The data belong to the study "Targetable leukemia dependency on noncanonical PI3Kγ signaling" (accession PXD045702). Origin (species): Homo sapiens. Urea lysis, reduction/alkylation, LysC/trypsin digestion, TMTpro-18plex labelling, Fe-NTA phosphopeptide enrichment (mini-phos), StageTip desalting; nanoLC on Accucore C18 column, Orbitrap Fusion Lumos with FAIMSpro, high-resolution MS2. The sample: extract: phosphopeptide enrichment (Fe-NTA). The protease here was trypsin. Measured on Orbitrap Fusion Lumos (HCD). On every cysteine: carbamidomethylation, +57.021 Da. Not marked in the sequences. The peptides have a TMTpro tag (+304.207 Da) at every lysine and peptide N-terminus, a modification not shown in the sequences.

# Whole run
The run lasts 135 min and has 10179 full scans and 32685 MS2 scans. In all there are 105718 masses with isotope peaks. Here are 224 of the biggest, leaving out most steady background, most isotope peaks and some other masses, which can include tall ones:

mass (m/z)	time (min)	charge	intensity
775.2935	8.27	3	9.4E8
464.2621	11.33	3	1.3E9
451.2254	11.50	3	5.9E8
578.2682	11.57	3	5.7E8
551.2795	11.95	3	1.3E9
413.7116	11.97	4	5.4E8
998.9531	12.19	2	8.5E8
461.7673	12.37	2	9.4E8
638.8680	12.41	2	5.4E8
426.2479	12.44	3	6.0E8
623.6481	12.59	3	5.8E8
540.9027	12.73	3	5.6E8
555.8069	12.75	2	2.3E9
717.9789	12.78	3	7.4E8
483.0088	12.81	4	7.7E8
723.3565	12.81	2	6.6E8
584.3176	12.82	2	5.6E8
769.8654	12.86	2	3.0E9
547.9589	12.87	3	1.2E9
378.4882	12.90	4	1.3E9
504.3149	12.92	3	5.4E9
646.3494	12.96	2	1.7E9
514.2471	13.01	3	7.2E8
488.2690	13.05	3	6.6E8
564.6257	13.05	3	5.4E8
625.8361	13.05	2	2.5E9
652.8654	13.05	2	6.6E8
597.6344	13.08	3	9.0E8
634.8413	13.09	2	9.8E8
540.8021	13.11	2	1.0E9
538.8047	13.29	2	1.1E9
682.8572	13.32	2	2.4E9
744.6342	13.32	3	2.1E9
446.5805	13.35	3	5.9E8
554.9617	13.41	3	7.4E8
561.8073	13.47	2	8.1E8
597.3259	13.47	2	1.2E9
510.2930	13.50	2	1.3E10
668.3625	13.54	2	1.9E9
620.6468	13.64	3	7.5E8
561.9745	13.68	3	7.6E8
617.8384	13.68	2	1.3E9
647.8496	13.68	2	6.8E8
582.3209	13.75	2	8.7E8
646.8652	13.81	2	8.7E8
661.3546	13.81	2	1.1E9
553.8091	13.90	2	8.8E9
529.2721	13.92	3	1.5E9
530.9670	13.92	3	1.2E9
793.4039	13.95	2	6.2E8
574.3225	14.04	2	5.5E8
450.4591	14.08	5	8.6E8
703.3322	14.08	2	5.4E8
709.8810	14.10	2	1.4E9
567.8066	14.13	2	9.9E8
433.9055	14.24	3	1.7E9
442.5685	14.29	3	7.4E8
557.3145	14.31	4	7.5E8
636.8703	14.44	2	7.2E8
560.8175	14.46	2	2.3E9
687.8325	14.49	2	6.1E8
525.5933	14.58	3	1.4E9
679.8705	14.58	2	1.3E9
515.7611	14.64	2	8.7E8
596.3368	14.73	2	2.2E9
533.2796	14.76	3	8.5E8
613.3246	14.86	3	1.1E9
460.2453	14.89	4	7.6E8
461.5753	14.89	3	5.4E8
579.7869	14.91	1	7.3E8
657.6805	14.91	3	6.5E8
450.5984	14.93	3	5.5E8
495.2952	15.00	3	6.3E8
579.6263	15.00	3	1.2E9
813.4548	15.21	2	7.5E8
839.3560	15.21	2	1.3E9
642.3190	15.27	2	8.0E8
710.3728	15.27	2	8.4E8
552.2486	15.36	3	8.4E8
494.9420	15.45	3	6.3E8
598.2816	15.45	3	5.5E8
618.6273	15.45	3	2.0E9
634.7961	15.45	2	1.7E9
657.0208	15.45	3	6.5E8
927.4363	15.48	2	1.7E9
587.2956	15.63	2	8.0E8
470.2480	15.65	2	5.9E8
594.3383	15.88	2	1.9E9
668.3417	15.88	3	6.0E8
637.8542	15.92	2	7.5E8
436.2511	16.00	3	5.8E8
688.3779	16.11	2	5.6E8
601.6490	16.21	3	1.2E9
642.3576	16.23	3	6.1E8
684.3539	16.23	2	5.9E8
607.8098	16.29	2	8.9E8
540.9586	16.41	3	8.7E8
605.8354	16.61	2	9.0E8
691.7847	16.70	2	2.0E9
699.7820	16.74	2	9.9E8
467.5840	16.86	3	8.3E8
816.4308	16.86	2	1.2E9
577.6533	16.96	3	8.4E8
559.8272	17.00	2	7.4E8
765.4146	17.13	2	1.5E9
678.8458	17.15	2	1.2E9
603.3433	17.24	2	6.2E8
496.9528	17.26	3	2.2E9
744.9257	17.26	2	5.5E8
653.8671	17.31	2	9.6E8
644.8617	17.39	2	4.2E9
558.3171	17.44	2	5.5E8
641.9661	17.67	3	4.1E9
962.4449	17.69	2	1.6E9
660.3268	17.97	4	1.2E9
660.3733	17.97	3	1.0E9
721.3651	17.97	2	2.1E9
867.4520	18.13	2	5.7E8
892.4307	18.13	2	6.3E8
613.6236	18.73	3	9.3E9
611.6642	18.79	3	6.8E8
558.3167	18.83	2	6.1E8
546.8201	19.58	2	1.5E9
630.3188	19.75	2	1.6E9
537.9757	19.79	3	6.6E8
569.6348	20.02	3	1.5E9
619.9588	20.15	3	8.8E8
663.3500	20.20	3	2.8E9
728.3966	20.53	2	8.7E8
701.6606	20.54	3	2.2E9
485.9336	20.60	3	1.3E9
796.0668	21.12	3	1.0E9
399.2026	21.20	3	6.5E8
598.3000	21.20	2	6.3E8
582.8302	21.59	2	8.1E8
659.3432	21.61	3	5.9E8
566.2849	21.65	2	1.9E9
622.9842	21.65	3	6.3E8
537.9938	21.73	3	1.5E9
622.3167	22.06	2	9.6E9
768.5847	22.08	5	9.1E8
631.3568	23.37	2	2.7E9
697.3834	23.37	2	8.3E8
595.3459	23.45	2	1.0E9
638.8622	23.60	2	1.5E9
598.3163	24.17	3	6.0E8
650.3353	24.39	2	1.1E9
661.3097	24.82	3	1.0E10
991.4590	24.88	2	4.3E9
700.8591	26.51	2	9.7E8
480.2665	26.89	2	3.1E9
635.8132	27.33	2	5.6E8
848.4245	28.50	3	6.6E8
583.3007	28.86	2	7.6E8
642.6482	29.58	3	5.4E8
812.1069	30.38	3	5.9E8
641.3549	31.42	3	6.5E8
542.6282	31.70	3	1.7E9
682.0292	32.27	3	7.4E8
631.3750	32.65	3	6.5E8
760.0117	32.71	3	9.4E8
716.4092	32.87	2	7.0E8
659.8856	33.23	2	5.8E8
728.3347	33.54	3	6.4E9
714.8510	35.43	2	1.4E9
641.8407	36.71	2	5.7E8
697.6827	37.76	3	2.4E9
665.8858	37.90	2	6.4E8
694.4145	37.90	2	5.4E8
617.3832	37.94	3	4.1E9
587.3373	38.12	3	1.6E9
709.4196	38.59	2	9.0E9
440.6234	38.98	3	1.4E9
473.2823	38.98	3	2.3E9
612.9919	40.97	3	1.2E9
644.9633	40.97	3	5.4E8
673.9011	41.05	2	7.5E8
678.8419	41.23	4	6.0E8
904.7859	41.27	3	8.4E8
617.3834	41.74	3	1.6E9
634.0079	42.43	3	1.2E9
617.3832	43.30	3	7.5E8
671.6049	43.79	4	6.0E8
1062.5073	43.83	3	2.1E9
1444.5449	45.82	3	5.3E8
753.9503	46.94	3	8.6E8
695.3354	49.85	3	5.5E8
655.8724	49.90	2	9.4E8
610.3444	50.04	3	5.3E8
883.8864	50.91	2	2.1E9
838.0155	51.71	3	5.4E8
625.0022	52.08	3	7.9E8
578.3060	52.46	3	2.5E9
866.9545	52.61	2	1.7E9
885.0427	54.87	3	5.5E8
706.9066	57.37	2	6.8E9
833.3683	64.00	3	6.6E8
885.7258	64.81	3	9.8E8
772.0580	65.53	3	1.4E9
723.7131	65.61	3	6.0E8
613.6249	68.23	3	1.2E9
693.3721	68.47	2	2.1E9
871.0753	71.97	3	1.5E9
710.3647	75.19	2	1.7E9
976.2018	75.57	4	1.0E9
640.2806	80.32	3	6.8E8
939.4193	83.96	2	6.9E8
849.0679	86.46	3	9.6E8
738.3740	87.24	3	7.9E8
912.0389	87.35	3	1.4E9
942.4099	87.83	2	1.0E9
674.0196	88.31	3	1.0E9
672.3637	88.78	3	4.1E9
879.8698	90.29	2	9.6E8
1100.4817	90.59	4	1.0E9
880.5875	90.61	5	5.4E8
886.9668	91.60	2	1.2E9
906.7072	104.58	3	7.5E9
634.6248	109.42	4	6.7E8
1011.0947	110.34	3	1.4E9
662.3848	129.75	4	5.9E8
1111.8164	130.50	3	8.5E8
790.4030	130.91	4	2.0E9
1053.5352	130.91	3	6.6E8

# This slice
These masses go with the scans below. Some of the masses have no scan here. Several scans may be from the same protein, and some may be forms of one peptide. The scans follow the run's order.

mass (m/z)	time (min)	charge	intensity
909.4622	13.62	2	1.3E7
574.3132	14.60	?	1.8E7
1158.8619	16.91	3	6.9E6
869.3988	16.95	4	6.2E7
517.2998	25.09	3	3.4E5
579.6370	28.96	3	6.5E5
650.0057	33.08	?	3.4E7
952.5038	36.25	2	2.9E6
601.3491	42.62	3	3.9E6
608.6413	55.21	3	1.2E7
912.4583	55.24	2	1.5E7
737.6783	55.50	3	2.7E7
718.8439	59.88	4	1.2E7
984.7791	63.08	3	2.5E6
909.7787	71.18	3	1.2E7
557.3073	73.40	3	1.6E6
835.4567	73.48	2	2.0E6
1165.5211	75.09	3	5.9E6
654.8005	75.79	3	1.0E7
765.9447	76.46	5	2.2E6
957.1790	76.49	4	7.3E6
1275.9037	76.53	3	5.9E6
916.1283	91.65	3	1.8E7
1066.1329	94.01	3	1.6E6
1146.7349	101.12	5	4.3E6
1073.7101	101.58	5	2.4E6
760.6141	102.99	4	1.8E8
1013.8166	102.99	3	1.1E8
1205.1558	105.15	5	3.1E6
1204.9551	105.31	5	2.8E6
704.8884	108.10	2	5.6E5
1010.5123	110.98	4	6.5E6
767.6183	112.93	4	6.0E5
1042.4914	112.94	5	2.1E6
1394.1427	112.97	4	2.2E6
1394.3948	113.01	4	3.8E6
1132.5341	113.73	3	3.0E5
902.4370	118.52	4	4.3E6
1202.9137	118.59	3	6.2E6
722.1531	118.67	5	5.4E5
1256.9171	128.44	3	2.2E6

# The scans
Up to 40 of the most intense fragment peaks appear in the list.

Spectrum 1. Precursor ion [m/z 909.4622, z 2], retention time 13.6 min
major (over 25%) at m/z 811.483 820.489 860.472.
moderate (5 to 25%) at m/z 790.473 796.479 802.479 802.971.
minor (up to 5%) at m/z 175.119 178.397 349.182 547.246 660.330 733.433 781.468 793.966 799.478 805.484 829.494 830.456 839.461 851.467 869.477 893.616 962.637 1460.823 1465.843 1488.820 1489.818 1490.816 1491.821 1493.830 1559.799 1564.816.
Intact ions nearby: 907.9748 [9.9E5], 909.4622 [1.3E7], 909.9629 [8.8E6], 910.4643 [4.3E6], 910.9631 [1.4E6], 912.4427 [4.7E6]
Annotation: y1 +R = 175.119, y3 +SS = 349.182, b2 +KR = 893.616, y5-98 = 547.246, y6-98 = 660.330, b3-98 = 962.637, precursor-98(2+) = 860.472
Assignment: KRS[Phospho]IS[Phospho]ESSR [favoured]
Protein: Pinin (PNN, Q9H307), if the peptide is right

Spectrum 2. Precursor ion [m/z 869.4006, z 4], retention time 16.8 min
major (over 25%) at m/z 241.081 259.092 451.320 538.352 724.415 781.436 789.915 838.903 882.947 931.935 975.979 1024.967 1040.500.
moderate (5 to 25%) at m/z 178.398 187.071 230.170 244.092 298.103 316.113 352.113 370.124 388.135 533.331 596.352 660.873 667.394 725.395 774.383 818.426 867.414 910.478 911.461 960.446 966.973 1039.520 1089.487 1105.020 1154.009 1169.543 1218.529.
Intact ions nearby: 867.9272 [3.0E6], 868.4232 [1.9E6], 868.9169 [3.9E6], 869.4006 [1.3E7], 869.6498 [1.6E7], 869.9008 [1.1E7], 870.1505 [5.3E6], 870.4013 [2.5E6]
Annotation: y1 +K = 451.320, y2 +S = 538.352, y3 +E = 667.394, y4 +G = 724.415, y5 +G = 781.436, y6 +E = 910.478, y7 +E = 1039.520, b4(2+) = 533.331, b8(2+) = 774.383, b9(2+) +E = 838.903, b10(2+) +G = 867.414, b11(2+) +E = 931.935, b12(2+) +G = 960.446, b13(2+) +E = 1024.967, b14(2+) +E = 1089.487, b15(2+) +E = 1154.009, b16(2+) +E = 1218.529, b6-98(2+) = 596.352, b7-98(2+) = 660.873, b8-98(2+) = 725.395, b9-98(2+) = 789.915, b10-98(2+) = 818.426, b11-98(2+) = 882.947, b12-98(2+) = 911.461, b13-98(2+) = 975.979, b14-98(2+) = 1040.500, b15-98(2+) = 1105.020, b16-98(2+) = 1169.543, int. EG = 187.071, int. EE-18 = 241.081, int. GEG = 244.092, int. EE = 259.092, int. EEG-18 = 298.103, int. EEG = 316.113, int. EEE-18 = 370.124, int. EEE = 388.135
Assignment: KAEQGS[Phospho]EEEGEGEEEEEEGGESK [secure]
Protein: ATP-binding cassette sub-family F member 1 (ABCF1, Q8NE71)

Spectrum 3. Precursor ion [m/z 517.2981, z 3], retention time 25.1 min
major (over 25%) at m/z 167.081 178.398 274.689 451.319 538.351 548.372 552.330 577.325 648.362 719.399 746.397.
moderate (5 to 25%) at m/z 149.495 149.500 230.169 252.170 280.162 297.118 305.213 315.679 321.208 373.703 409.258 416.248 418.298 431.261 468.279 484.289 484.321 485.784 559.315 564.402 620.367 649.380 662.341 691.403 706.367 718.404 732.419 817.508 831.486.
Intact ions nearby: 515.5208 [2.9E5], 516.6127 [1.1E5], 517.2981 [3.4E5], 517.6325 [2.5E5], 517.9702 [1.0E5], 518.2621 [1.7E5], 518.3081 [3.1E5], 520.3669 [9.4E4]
Annotation: y1 +K = 451.319, y2 +P = 548.372, y2(2+) = 274.689, y7(2+) = 559.315, b3 +QQS = 648.362, a3 = 620.367, whole tag = 305.213
Assignment: QQSPQEPK [outside chance]
Protein: LIM domain and actin-binding protein 1 (LIMA1, Q9UHB6), if the peptide is right

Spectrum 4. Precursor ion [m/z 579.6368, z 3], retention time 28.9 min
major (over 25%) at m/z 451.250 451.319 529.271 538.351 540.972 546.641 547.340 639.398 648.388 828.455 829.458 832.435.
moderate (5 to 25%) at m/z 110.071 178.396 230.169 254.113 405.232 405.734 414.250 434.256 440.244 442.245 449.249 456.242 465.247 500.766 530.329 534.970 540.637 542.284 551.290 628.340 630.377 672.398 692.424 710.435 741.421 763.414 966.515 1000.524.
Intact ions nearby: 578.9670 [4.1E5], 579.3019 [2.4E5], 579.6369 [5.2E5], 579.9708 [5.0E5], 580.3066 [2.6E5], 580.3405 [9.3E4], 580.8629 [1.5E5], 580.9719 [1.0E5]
Annotation: y1 +K = 451.319, y2 +S = 538.351, y3 +T = 639.398, y4 +A = 710.435, b1 +E = 434.256, b2 +L = 547.340, b3 +T = 648.388, b4 +D = 763.414, y4-18 = 692.424, b3-18 = 630.377, b5-98 = 832.435, b7-98 = 1000.524
Assignment: ELTDS[Phospho]PATSK [secure]
Protein: Zinc finger homeobox protein 3 (ZFHX3, Q15911)

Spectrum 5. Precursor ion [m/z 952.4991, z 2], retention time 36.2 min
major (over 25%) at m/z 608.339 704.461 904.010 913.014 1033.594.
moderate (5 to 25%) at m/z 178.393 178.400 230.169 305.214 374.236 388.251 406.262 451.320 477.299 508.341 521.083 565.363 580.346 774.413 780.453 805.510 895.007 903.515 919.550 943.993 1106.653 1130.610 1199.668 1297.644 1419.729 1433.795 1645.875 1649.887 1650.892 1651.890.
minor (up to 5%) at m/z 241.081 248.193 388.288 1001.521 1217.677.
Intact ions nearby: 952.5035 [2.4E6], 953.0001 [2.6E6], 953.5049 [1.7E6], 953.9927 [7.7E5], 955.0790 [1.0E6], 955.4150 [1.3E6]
Annotation: y1 +K = 451.320, y2 +G = 508.341, y4 +PV = 704.461, y5 +T = 805.510, y6 +N = 919.550, y9-17 = 1217.677, b7-98 = 1001.521, precursor-98(2+) = 903.515, precursor-17(2+) = 943.993, whole tag = 305.214
Assignment: S[Phospho]PTESVNTPVGK [probable]
Protein: MAP kinase-activating death domain protein (MADD, Q8WXG6)

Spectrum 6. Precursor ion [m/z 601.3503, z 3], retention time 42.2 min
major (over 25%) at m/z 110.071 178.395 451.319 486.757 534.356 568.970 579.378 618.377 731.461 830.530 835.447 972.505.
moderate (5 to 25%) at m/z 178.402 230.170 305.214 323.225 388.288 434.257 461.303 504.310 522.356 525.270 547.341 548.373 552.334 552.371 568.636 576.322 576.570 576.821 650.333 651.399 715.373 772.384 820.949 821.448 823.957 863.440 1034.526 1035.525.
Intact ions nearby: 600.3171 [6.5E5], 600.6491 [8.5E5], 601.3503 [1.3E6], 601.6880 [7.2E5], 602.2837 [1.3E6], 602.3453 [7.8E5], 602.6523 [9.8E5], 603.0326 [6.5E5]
Annotation: y1 +K = 451.319, y3 +AE = 651.399, y5 +S[Dehydrated]D = 835.447, y6 +H = 972.505, y6(2+) = 486.757, b1 +E = 434.257, b2 +I = 547.341, b3 +A = 618.377, b4 +I = 731.461, b5 +V = 830.530, b8(2+) +HS[Dehydrated]D = 576.322, H immonium = 110.071, whole tag = 305.214, b8(2+) iso1 = 576.821
Assignment: EIAIVHS[Dehydrated]DAEK [probable]
Protein: Pinin (PNN, Q9H307)

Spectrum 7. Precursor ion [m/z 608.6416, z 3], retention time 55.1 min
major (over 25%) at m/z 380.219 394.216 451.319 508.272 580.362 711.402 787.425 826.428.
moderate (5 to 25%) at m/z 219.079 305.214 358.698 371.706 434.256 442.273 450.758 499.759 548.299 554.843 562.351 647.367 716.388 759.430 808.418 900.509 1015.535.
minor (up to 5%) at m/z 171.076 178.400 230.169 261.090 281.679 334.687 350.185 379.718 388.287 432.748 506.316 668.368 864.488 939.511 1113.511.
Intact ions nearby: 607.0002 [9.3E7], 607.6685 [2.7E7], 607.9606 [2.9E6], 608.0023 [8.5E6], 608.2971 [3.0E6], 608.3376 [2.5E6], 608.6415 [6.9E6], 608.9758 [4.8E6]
Annotation: y1 +K = 451.319, y2 +E = 580.362, y3 +M = 711.402, y4 +D = 826.428, y5 +L = 939.511, b1 +E = 434.256, b2 +N = 548.299, b3 +V = 647.367, b7 = 1113.511, y2-18 = 562.351, y2-18(2+) = 281.679, y4-18 = 808.418, b4-98 = 716.388, b5-98 = 787.425, b6-98 = 900.509, b7-98 = 1015.535, int. ME = 261.090, whole tag = 305.214
Assignment: ENVS[Phospho]ALDMEK [secure]
Protein: Pinin (PNN, Q9H307)

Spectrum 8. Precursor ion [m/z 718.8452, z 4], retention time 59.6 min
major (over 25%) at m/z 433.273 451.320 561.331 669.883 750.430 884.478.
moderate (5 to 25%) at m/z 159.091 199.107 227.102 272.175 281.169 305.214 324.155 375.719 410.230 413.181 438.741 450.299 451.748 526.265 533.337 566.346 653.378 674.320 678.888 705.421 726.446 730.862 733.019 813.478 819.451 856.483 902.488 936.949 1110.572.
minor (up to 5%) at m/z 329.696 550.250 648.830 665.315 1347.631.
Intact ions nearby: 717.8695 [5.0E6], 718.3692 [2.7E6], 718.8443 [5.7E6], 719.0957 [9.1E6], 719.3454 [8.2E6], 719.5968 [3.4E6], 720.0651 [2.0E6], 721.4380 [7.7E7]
Annotation: y1 +K = 451.320, y2 +D = 566.346, y3 +S = 653.378, y4 +P = 750.430, y4(2+) = 375.719, b1 +Q = 433.273, b2 +Q = 561.331, b5 +PPE = 884.478, b7 +PE = 1110.572, y5-98 = 819.451, y5-98(2+) = 410.230, a2 = 533.337, a5 = 856.483, int. PE-28 = 199.107, int. PE = 227.102, int. PPE = 324.155, int. PEW = 413.181, int. PEWI = 526.265, int. PPEPE = 550.250, W immonium = 159.091, whole tag = 305.214
Assignment: QQPPEPEWIGDGESTS[Phospho]PSDK [probable]
Protein: ATP-binding cassette sub-family F member 1 (ABCF1, Q8NE71)

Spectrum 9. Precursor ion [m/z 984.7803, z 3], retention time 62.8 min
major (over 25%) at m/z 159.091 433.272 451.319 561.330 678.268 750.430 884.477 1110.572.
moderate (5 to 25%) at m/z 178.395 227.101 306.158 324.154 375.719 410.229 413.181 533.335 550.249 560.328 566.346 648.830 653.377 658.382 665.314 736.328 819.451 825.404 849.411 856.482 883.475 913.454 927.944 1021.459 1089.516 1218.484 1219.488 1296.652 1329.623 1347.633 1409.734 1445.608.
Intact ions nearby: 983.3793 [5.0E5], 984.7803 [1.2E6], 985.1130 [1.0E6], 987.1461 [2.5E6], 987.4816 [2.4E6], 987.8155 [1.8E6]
Against scan 8, the neutral mass is about 79.97 Da heavier. The peaks in common include scan 8's b2, b5, b7, y1, y2, y3, y4 and y4(2+).
Annotation: y1 +K = 451.319, y2 +D = 566.346, y3 +S = 653.377, y4 +P = 750.430, y4(2+) = 375.719, b1 +Q = 433.272, b2 +Q = 561.330, b3 +P = 658.382, b5 +PE = 884.477, b7 +PE = 1110.572, b8 +W = 1296.652, b9 +I = 1409.734, y5-98 = 819.451, y5-98(2+) = 410.229, y11-98 = 1445.608, a2 = 533.335, a5 = 856.482, int. PE = 227.101, int. PPE = 324.154, int. PEW = 413.181, int. PPEPE = 550.249, int. PPEPEW = 736.328, W immonium = 159.091
Assignment: QQPPEPEWIGDGES[Phospho]TS[Phospho]PSDK [uncertain] / QQPPEPEWIGDGEST[Phospho]S[Phospho]PSDK [uncertain]
Protein: ATP-binding cassette sub-family F member 1 (ABCF1, Q8NE71)

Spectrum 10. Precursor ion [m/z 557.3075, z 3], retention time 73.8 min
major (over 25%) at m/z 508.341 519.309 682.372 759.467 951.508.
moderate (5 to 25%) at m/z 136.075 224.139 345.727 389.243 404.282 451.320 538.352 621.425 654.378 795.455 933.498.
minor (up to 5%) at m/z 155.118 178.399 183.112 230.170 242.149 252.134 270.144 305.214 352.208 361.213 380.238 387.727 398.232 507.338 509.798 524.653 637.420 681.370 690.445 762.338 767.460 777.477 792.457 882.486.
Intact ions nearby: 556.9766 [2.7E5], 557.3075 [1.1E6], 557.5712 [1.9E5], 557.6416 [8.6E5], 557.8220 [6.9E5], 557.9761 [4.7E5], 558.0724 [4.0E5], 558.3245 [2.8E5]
Annotation: y1 +K = 451.320, y2 +G = 508.341, y3 +L = 621.425, b1 +V = 404.282, b2 +D = 519.309, b3 +Y = 682.372, b4 +L = 795.455, b5 +S = 882.486, y4-98 = 690.445, y4-98(2+) = 345.727, y5-98 = 777.477, y5-98(2+) = 389.243, b6-98 = 951.508, a3 = 654.378, a4 = 767.460, Y immonium = 136.075, whole tag = 305.214
Assignment: VDYLSS[Phospho]LGK [secure]
Protein: Flotillin-2 (FLOT2, Q14254)

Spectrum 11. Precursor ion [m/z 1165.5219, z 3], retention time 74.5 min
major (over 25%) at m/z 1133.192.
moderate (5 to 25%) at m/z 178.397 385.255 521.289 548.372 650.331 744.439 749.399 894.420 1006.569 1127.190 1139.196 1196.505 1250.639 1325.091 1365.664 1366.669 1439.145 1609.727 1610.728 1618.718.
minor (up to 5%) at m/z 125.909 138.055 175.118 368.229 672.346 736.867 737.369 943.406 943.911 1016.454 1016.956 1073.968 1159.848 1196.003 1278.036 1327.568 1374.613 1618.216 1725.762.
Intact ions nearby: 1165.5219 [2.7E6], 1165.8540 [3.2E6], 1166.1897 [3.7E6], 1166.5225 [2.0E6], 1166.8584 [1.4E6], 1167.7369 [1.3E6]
Annotation: y1 +R = 175.118, y3 +PL = 385.255, y6 +PYV = 744.439, y8 +YV = 1006.569, y10 +ED = 1250.639, y11 +D = 1365.664, y13 +ED = 1609.727, b2 +TD = 521.289, b3 +E = 650.331, b4 +V = 749.399, b15(2+) = 943.406, y3-17 = 368.229, b11-98(2+) = 672.346, b12-98(2+) = 736.867, b15-98(2+) = 894.420, b17-98(2+) = 1016.454, b18-98(2+) = 1073.968, b20-98(2+) = 1196.003, precursor-17(3+) = 1159.848, b12-98(2+) iso1 = 737.369, b15(2+) iso1 = 943.911, b17-98(2+) iso1 = 1016.956, b20-98(2+) iso1 = 1196.505, y11 iso1 = 1366.669, y13 iso1 = 1610.728
Assignment: TDEVPAGGSRS[Phospho]EAEDEDDEDYVPYVPLR [uncertain] / TDEVPAGGS[Phospho]RSEAEDEDDEDYVPYVPLR [uncertain]
Protein: Probable ATP-dependent RNA helicase DDX41 (DDX41, Q9UJV9)

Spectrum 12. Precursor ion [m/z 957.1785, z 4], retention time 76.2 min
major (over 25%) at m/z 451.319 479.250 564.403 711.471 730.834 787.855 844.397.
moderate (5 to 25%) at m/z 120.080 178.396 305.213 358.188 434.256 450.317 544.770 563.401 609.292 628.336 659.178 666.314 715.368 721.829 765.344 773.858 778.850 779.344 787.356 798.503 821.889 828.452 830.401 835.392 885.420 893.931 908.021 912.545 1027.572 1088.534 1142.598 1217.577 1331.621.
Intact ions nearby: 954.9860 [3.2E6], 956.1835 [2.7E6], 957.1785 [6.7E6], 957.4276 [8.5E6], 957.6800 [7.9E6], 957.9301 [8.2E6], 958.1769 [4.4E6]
Annotation: y1 +K = 451.319, y2 +L = 564.403, y3 +F = 711.471, y4 +S = 798.503, y5 +N = 912.545, y6 +D = 1027.572, y7 +D = 1142.598, b1 +E = 434.256, b3 +GH = 628.336, b4 +S = 715.368, b4(2+) = 358.188, b5 +L = 828.452, b6(2+) +E = 479.250, b7 +M = 1088.534, b7(2+) = 544.770, b8 +E = 1217.577, b8(2+) = 609.292, b9 +N = 1331.621, b9(2+) = 666.314, b10(2+) +E = 730.834, b11(2+) +N = 787.855, b12(2+) +L = 844.397, b13(2+) +V = 893.931, b10-18(2+) = 721.829, b11-18(2+) = 778.850, b11-17(2+) = 779.344, b12-18(2+) = 835.392, b13-17(2+) = 885.420, F immonium = 120.080, whole tag = 305.213
Assignment: EGHSLEMENENLVENGADS[Phospho]DEDDNSFLK [secure]
Protein: LIM domain and actin-binding protein 1 (LIMA1, Q9UHB6)

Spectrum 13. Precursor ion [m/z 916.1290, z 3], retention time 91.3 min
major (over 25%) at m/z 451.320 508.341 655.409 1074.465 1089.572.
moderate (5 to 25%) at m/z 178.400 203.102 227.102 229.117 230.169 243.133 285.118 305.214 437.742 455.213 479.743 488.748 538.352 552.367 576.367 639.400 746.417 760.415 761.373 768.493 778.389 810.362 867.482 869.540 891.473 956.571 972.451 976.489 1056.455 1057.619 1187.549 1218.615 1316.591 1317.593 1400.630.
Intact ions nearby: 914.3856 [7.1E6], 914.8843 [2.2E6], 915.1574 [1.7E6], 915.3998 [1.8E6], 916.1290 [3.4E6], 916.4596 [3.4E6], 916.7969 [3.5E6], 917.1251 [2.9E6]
Annotation: y1 +K = 451.320, y2 +G = 508.341, y3 +F = 655.409, y4 +I = 768.493, y5 +T = 869.540, y6 +S = 956.571, y7 +T = 1057.619, b3 +GTL = 576.367, b7 = 1074.465, b8 +I = 1187.549, b9 +E = 1316.591, b5-98 = 760.415, b7-98 = 976.489, b7-18 = 1056.455, b8-98 = 1089.572, b9-98 = 1218.615, int. EI = 243.133, whole tag = 305.214, b9 iso1 = 1317.593
Assignment: GTLS[Phospho]DSEIETNSATSTIFGK [probable] / GTLSDS[Phospho]EIETNSATSTIFGK [outside chance]
Protein: MAP kinase-activating death domain protein (MADD, Q8WXG6)

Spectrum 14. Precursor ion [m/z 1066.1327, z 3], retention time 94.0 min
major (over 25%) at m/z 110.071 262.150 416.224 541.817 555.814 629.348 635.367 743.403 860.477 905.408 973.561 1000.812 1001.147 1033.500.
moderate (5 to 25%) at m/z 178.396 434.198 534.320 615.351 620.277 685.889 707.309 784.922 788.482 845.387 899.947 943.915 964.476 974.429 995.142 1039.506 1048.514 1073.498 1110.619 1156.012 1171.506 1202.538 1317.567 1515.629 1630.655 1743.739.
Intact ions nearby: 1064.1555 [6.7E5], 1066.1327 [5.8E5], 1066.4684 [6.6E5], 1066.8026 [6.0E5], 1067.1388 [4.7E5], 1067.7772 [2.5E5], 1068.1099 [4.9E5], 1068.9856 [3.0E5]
Annotation: y2 +SR = 262.150, y4 +GD = 434.198, y5 +W = 620.277, y6 +S = 707.309, y8 +PT = 905.408, b2 +TQ = 534.320, b3 +T = 635.367, b5 +PQ = 860.477, b6 +L = 973.561, b7 +H = 1110.619, b7(2+) = 555.814, b8(2+) +F = 629.348, b9(2+) +L = 685.889, b10(2+) +D = 743.403, y9-98 = 974.429, y10-98 = 1073.498, y11-98 = 1202.538, y12-98 = 1317.567, b11-98(2+) = 784.922, b13-98(2+) = 899.947, b14-98(2+) = 964.476, H immonium = 110.071
Assignment: TQTPQLHFLDT[Phospho]DDEVS[Phospho]PTSWGDSR [secure]
Protein: Telomerase-binding protein EST1A (SMG6, Q86US8)

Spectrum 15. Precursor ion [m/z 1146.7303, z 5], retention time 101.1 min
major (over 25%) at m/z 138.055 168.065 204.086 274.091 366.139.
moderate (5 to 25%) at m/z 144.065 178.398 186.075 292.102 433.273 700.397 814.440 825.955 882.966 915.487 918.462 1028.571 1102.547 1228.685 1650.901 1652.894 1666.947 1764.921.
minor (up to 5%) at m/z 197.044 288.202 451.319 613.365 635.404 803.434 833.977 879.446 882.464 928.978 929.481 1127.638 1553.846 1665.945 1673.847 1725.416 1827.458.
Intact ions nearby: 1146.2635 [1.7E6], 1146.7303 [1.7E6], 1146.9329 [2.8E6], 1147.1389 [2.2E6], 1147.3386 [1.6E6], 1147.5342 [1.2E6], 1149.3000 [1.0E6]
Annotation: none made
Assignment: no peptide assigned

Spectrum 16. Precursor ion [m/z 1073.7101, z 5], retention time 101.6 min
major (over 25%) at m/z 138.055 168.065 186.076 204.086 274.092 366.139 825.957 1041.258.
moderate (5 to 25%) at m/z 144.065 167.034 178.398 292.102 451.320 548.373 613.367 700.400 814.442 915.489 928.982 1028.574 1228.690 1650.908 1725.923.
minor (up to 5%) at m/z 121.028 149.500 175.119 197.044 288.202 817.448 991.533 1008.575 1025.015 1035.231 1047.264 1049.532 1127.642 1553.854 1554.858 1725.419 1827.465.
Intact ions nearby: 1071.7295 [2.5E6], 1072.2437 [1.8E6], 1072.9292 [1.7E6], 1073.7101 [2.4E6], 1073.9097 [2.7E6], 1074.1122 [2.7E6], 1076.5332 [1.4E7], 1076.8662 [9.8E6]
Annotation: none made
Assignment: unidentified

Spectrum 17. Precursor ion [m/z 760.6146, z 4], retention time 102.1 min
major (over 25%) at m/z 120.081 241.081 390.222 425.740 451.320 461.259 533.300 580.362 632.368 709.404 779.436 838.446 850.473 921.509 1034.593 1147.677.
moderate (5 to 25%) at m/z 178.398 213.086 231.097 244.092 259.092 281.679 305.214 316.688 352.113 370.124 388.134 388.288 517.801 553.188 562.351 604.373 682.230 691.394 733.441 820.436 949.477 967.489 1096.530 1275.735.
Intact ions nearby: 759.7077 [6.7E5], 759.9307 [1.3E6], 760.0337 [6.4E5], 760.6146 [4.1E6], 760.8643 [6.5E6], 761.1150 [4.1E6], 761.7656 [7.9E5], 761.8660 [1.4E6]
Annotation: y1 +K = 451.320, y2 +E = 580.362, y3 +E = 709.404, y4 +E = 838.446, y5 +E = 967.489, y6 +E = 1096.530, b3 +GGN = 533.300, b4 +V = 632.368, b5 +F = 779.436, b6 +A = 850.473, b7 +A = 921.509, b8 +L = 1034.593, b9 +I = 1147.677, b10 +Q = 1275.735, y2-18 = 562.351, y2-18(2+) = 281.679, y3-18 = 691.394, y4-18 = 820.436, y5-18 = 949.477, a4 = 604.373, int. EE-28 = 231.097, int. EE-18 = 241.081, int. QD = 244.092, int. EE = 259.092, int. EEE-18 = 370.124, int. EEE = 388.134, F immonium = 120.081, whole tag = 305.214
Assignment: GGNVFAALIQDQS[Phospho]EEEEEEEK [secure]
Protein: ATP-binding cassette sub-family F member 1 (ABCF1, Q8NE71)

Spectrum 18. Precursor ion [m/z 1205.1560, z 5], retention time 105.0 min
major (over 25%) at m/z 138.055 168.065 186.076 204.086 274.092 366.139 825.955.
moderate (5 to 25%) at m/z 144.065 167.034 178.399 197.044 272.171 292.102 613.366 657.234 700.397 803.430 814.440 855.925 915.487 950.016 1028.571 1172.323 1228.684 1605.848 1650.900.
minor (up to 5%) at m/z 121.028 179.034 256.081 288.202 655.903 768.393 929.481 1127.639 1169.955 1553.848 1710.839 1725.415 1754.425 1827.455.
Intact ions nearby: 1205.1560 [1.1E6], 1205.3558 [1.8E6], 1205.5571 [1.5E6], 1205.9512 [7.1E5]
Annotation: none made
Assignment: unknown

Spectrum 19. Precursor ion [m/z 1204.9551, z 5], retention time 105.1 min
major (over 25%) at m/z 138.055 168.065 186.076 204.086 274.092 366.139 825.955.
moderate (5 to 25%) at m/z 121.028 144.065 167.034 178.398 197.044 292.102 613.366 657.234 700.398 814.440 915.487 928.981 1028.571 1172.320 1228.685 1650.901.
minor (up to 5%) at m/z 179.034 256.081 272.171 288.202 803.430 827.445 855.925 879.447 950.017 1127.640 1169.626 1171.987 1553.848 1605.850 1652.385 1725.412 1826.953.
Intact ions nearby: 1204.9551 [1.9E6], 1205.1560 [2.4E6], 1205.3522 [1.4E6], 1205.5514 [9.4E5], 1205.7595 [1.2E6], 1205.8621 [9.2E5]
Annotation: y2 +LR = 288.202, y5 +PVE = 613.366, y6 +S = 700.398, y7 +N = 814.440, y8 +T = 915.487, y9 +L = 1028.571, y10 +V = 1127.640, y11 +T = 1228.685, y14 +PEV = 1553.848, y15 +P = 1650.901, y15(2+) = 825.955, oxonium HexNAc fragment = 138.055, oxonium HexNAc fragment = 144.065, oxonium HexNAc-2H2O = 168.065, oxonium HexNAc-H2O = 186.076, oxonium HexNAc = 204.086, oxonium NeuAc-H2O = 274.092, oxonium NeuAc = 292.102, oxonium HexHexNAc = 366.139, oxonium HexHexNAcNeuAc = 657.234, Y2(3+) = 1169.626, Y1(2+) = 1652.385, Y1+Fuc(2+) = 1725.412, Y2+Fuc(2+) = 1826.953
Assignment: RSN[Glycan:HexNAc6Hex6Fuc1NeuAc2]YTPITNVPPEVTVLTNSPVELR selected as M+1 [probable]
Protein: HLA class II histocompatibility antigen, DR alpha chain (HLA-DRA, P01903)

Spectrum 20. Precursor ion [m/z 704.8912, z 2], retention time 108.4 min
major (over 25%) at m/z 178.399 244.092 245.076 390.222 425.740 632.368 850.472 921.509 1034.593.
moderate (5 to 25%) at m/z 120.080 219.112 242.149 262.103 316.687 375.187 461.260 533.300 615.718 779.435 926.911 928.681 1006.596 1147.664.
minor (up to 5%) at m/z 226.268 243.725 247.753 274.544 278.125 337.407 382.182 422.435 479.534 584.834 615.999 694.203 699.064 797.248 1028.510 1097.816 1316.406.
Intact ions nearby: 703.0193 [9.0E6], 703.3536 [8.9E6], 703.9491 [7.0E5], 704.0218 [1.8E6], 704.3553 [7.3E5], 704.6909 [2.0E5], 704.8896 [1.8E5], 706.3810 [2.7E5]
Relative to scan 17, this peptide measures about 1630.66 Da lighter. Shared peaks include that scan's b3, b4, b5, b6, b7 and b8.
Annotation: y2 +QD = 262.103, y3 +I = 375.187, b3 +GGN = 533.300, b4 +V = 632.368, b5 +F = 779.435, b6 +A = 850.472, b7 +A = 921.509, b8 +L = 1034.593, y2-18 = 244.092, y2-17 = 245.076, a8 = 1006.596, int. FA = 219.112, int. IQ = 242.149, F immonium = 120.080
Assignment: GGNVFAALIQD [secure]
Protein: ATP-binding cassette sub-family F member 1 (ABCF1, Q8NE71)

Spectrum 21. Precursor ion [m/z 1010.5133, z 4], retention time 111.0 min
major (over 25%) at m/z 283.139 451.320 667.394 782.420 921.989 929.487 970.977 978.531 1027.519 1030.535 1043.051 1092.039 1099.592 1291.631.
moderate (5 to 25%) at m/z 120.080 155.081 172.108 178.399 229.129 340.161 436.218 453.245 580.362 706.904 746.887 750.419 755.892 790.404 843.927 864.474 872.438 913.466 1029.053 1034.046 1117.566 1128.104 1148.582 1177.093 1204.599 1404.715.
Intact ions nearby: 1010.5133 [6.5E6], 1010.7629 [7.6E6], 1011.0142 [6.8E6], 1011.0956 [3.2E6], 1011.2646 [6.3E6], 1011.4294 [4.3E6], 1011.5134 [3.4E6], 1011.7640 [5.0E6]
Annotation: y1 +K = 451.320, y2 +E = 580.362, y3 +S = 667.394, y4 +D = 782.420, y5 +F = 929.487, y6 +T = 1030.535, y7 +S = 1117.566, y8 +S = 1204.599, y9 +S = 1291.631, y10 +L = 1404.715, y13(2+) +PGQ = 843.927, y14(2+) +G = 872.438, b7(2+) = 755.892, b10(2+) +SLD = 913.466, b11(2+) +D = 970.977, b12(2+) +L = 1027.519, b13(2+) +E = 1092.039, b14(2+) +I = 1148.582, b15(2+) +G = 1177.093, b7-98(2+) = 706.904, b7-18(2+) = 746.887, b8-98(2+) = 750.419, b8-18(2+) = 790.404, b10-98(2+) = 864.474, b11-98(2+) = 921.989, b12-98(2+) = 978.531, b13-98(2+) = 1043.051, b14-98(2+) = 1099.592, b15-98(2+) = 1128.104, int. GP = 155.081, int. PGQ = 283.139, int. GPGQ = 340.161, F immonium = 120.080
Assignment: KIS[Phospho]ENSYSLDDLEIGPGQLSSSTFDSEK [uncertain] / KISENS[Phospho]YSLDDLEIGPGQLSSSTFDSEK [uncertain]
Protein: LIM domain and actin-binding protein 1 (LIMA1, Q9UHB6)

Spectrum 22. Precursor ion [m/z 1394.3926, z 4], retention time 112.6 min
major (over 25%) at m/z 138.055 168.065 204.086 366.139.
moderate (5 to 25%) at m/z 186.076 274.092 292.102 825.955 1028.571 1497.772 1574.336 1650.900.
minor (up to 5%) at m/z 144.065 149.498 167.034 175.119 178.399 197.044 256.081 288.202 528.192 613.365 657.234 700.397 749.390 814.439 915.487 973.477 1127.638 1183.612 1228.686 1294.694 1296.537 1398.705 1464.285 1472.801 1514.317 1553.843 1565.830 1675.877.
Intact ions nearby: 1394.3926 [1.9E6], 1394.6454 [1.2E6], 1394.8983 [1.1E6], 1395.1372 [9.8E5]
Annotation: y1 +R = 175.119, y2 +L = 288.202, y5 +PVE = 613.365, y6 +S = 700.397, y7 +N = 814.439, y8 +T = 915.487, y9 +L = 1028.571, y10 +V = 1127.638, y11 +T = 1228.686, y14 +PEV = 1553.843, y15 +P = 1650.900, y15(2+) = 825.955, b9 = 1294.694, oxonium HexNAc fragment = 138.055, oxonium HexNAc fragment = 144.065, oxonium HexNAc-2H2O = 168.065, oxonium HexNAc-H2O = 186.076, oxonium HexNAc = 204.086, oxonium HexHexNAc = 366.139, oxonium Hex2HexNAc = 528.192, Y0(2+) = 1472.801, Y1(2+) = 1574.336, Y2(2+) = 1675.877
Assignment: SNYTPITNVPPEVTVLTNSPVELR with an N-glycan of about 2629 Da, composition not settled, taking the precursor as the M+1 isotope peak [probable]
Protein: HLA class II histocompatibility antigen, DR alpha chain (HLA-DRA, P01903)

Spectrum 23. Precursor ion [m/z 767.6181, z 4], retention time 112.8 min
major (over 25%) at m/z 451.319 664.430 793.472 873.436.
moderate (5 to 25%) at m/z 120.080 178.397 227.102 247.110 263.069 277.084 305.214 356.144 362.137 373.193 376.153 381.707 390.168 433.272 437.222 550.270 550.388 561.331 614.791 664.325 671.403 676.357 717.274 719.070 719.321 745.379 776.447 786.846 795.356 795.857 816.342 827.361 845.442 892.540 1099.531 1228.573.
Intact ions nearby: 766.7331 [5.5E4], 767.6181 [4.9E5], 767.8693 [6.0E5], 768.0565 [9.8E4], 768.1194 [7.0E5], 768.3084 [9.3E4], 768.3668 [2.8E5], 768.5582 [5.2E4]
Annotation: y1 +K = 451.319, y2 +V = 550.388, y3 +N = 664.430, y4 +E = 793.472, y5 +V = 892.540, b1 +Q = 433.272, b2 +Q = 561.331, b3 +D = 676.357, y4-17 = 776.447, b4-98 = 745.379, b5-98 = 873.436, b7-98 = 1099.531, b8-98 = 1228.573, int. PE = 227.102, int. VM[Oxidation] = 247.110, int. M[Oxidation]D = 263.069, int. EM[Oxidation] = 277.084, int. PEE = 356.144, int. VM[Oxidation]D = 362.137, int. EVM[Oxidation] = 376.153, int. LEM[Oxidation] = 390.168, int. PEEVM[Oxidation]D = 717.274, whole tag = 305.214
Assignment: QQDS[Phospho]QPEEVM[Oxidation]DVLEM[Oxidation]VENVK [secure]
Protein: Pinin (PNN, Q9H307)

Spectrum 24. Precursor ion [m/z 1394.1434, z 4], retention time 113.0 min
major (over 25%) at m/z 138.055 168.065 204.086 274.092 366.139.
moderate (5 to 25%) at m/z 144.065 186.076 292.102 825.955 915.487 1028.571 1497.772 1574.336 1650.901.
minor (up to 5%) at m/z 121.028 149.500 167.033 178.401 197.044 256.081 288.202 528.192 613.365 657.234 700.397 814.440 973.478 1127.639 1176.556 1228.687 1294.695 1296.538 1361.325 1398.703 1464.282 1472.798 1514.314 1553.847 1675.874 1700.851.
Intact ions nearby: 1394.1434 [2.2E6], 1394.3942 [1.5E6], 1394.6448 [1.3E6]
Annotation: y2 +LR = 288.202, y5 +PVE = 613.365, y6 +S = 700.397, y7 +N = 814.440, y8 +T = 915.487, y9 +L = 1028.571, y10 +V = 1127.639, y11 +T = 1228.687, y14 +PEV = 1553.847, y15 +P = 1650.901, y15(2+) = 825.955, b9 = 1294.695, oxonium HexNAc fragment = 138.055, oxonium HexNAc fragment = 144.065, oxonium HexNAc-2H2O = 168.065, oxonium HexNAc-H2O = 186.076, oxonium HexNAc = 204.086, oxonium HexHexNAc = 366.139, oxonium Hex2HexNAc = 528.192, Y0(2+) = 1472.798, Y1(2+) = 1574.336, Y2(2+) = 1675.874
Assignment: SNYTPITNVPPEVTVLTNSPVELR carrying about 2629 Da of N-glycan of unsettled composition [probable]
Protein: HLA class II histocompatibility antigen, DR alpha chain (HLA-DRA, P01903)

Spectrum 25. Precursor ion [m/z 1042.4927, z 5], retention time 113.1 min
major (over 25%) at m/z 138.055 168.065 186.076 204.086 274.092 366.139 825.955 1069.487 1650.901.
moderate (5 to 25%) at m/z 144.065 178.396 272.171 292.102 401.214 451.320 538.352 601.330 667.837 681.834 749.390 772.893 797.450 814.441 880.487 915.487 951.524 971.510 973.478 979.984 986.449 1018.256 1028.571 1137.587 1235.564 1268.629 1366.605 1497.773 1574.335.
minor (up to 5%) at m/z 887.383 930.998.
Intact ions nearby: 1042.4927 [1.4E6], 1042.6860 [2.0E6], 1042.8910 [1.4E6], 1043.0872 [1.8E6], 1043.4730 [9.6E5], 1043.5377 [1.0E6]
Annotation: none made
Assignment: unknown

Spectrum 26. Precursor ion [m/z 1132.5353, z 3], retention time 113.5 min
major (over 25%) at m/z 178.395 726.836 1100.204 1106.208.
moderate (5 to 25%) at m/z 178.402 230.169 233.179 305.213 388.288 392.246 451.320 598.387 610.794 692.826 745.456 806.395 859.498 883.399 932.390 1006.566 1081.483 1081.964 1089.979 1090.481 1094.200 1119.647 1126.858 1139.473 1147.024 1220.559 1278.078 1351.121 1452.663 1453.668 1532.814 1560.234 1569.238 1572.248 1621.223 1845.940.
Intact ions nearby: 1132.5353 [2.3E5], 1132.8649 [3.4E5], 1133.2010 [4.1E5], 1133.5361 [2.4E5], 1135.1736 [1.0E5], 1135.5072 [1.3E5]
Annotation: y1 +K = 451.320, y2 +F = 598.387, y3 +F = 745.456, y4 +N = 859.498, y5 +F = 1006.566, y6 +I = 1119.647, y10 = 1532.814, y13 +PTD = 1845.940, b1 +S = 392.246, b6 = 806.395, b9(2+) +EER = 610.794, b14(2+) = 932.390, b11-98 = 1452.663, b11-98(2+) = 726.836, b14-98(2+) = 883.399, b18-98(2+) = 1089.979, precursor-17(3+) = 1126.858, whole tag = 305.213, b18-98(2+) iso1 = 1090.481, b11-98 iso1 = 1453.668
Assignment: SGGGENEERYS[Phospho]PTDNNANIFNFFK [secure]
Protein: Serine/threonine-protein kinase PLK4 (PLK4, O00444)

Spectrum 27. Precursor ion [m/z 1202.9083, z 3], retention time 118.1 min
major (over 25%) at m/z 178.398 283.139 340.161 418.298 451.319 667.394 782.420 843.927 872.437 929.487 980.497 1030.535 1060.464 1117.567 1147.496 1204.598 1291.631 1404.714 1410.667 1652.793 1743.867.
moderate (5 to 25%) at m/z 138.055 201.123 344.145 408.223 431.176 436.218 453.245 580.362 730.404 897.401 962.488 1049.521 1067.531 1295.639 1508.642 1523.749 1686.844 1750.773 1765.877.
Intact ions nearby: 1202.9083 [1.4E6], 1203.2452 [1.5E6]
Annotation: y1 +K = 451.319, y2 +E = 580.362, y3 +S = 667.394, y4 +D = 782.420, y5 +F = 929.487, y6 +T = 1030.535, y7 +S = 1117.567, y8 +S = 1204.598, y9 +S = 1291.631, y10 +L = 1404.714, y13 +PGQ = 1686.844, y13(2+) = 843.927, y14 +G = 1743.867, y14(2+) = 872.437, b1 +I = 418.298, b10 = 1508.642, b12 +LE = 1750.773, b4-98 = 730.404, b5-18 = 897.401, b6-98 = 980.497, b6-18 = 1060.464, b7-98 = 1067.531, b7-18 = 1147.496, b9-98 = 1295.639, b10-98 = 1410.667, b11-98 = 1523.749, b12-98 = 1652.793, b13-98 = 1765.877, int. SL = 201.123, int. PGQ = 283.139, int. GPGQ = 340.161, int. LDD = 344.145, int. SLDD = 431.176
Assignment: IS[Phospho]ENSYSLDDLEIGPGQLSSSTFDSEK [secure]
Protein: LIM domain and actin-binding protein 1 (LIMA1, Q9UHB6)

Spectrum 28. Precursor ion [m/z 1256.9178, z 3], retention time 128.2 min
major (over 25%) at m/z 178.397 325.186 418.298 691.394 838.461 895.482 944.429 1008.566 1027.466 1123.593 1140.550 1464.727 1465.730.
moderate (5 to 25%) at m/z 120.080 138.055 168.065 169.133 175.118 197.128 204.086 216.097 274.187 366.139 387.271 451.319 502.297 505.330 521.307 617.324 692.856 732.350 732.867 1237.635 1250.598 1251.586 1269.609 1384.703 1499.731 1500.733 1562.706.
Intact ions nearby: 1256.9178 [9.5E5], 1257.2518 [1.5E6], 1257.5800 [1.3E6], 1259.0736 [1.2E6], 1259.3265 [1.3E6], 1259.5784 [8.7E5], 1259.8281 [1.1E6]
Annotation: y1 +R = 175.118, y9 = 1140.550, y12 +IVM[Oxidation] = 1499.731, b1 +I = 418.298, b7 = 1123.593, F immonium = 120.080, y12 iso1 = 1500.733
Assignment: IFGICIDETVT[Phospho]PPQFS[Phospho]IVM[Oxidation]EYCELGTLR [outside chance] / IFGICIDET[Phospho]VT[Phospho]PPQFSIVM[Oxidation]EYCELGTLR [outside chance] / IFGICIDET[Phospho]VTPPQFS[Phospho]IVM[Oxidation]EYCELGTLR [outside chance]
Protein: Mixed lineage kinase domain-like protein (MLKL, Q8NB16), if the peptide is right

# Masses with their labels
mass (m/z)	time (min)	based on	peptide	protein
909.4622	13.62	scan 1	KRS[Phospho]IS[Phospho]ESSR (uncertain)	PNN, if the peptide is right
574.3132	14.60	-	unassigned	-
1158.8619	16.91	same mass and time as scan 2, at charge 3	KAEQGS[Phospho]EEEGEGEEEEEEGGESK	ABCF1
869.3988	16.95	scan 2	KAEQGS[Phospho]EEEGEGEEEEEEGGESK	ABCF1
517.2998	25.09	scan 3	QQSPQEPK (only a guess)	LIMA1, if the peptide is right
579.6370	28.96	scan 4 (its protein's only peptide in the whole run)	ELTDS[Phospho]PATSK	ZFHX3 (rests on one peptide)
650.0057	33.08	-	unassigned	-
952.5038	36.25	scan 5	S[Phospho]PTESVNTPVGK	MADD
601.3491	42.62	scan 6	EIAIVHS[Dehydrated]DAEK	PNN
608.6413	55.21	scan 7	ENVS[Phospho]ALDMEK	PNN
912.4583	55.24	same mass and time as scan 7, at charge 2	ENVS[Phospho]ALDMEK	PNN
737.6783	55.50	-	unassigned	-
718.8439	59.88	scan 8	QQPPEPEWIGDGESTS[Phospho]PSDK	ABCF1
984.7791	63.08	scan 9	QQPPEPEWIGDGES[Phospho]TS[Phospho]PSDK (site uncertain)	ABCF1
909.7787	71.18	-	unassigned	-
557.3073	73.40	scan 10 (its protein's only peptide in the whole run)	VDYLSS[Phospho]LGK	FLOT2 (rests on one peptide)
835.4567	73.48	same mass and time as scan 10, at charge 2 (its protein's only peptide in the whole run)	VDYLSS[Phospho]LGK	FLOT2 (rests on one peptide)
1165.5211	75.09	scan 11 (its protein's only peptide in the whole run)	TDEVPAGGSRS[Phospho]EAEDEDDEDYVPYVPLR (site uncertain)	DDX41 (rests on one peptide)
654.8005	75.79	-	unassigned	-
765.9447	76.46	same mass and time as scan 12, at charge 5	EGHSLEMENENLVENGADS[Phospho]DEDDNSFLK	LIMA1
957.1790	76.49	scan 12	EGHSLEMENENLVENGADS[Phospho]DEDDNSFLK	LIMA1
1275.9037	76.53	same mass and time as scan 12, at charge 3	EGHSLEMENENLVENGADS[Phospho]DEDDNSFLK	LIMA1
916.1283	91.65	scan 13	GTLS[Phospho]DSEIETNSATSTIFGK (site uncertain)	MADD
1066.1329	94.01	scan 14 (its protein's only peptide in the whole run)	TQTPQLHFLDT[Phospho]DDEVS[Phospho]PTSWGDSR	SMG6 (rests on one peptide)
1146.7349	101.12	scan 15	unassigned	-
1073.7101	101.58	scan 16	unassigned	-
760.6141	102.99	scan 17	GGNVFAALIQDQS[Phospho]EEEEEEEK	ABCF1
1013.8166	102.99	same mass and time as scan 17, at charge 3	GGNVFAALIQDQS[Phospho]EEEEEEEK	ABCF1
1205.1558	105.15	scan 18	unassigned	-
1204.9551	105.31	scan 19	RSN[Glycan:HexNAc6Hex6Fuc1NeuAc2]YTPITNVPPEVTVLTNSPVELR selected as M+1	HLA-DRA
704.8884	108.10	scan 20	GGNVFAALIQD	ABCF1
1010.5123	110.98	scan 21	KIS[Phospho]ENSYSLDDLEIGPGQLSSSTFDSEK (site uncertain)	LIMA1
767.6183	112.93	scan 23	QQDS[Phospho]QPEEVM[Oxidation]DVLEM[Oxidation]VENVK	PNN
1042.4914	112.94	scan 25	unassigned	-
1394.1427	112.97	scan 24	SNYTPITNVPPEVTVLTNSPVELR with an N-glycan of about 2629 Da, composition not settled	HLA-DRA
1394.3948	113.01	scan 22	SNYTPITNVPPEVTVLTNSPVELR with an N-glycan of about 2629 Da, composition not settled, taking the precursor as the M+1 isotope peak	HLA-DRA
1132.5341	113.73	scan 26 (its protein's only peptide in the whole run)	SGGGENEERYS[Phospho]PTDNNANIFNFFK	PLK4 (rests on one peptide)
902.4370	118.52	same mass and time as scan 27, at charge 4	IS[Phospho]ENSYSLDDLEIGPGQLSSSTFDSEK	LIMA1
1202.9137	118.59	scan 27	IS[Phospho]ENSYSLDDLEIGPGQLSSSTFDSEK	LIMA1
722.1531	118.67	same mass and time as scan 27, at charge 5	IS[Phospho]ENSYSLDDLEIGPGQLSSSTFDSEK	LIMA1
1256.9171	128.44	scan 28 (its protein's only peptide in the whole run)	IFGICIDETVT[Phospho]PPQFS[Phospho]IVM[Oxidation]EYCELGTLR (only a guess)	MLKL, if the peptide is right (rests on one peptide)

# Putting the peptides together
- Scans 2, 8, 9, 17 and 20: 4 peptides of ATP-binding cassette sub-family F member 1 (ABCF1, Q8NE71). These scans cover residues 7-26, 128-148 and 223-245 of its 845 residues.
- Scans 5 and 13: 2 peptides of MAP kinase-activating death domain protein (MADD, Q8WXG6). These scans cover residues 1059-1070 and 1236-1255 of its 1647 residues.
- Scans 6, 7 and 23: 3 peptides of Pinin (PNN, Q9H307). These scans cover residues 341-351, 378-397 and 447-456 of its 717 residues. Scan 1 may belong here too.
- Scans 12, 21 and 27: 3 peptides of LIM domain and actin-binding protein 1 (LIMA1, Q9UHB6). These scans cover residues 223-250 and 668-695 of its 759 residues. Scan 3 may belong here too.
- Scans 19, 22 and 24: 2 peptides of HLA class II histocompatibility antigen, DR alpha chain (HLA-DRA, P01903). These scans cover residues 101-125 of its 254 residues.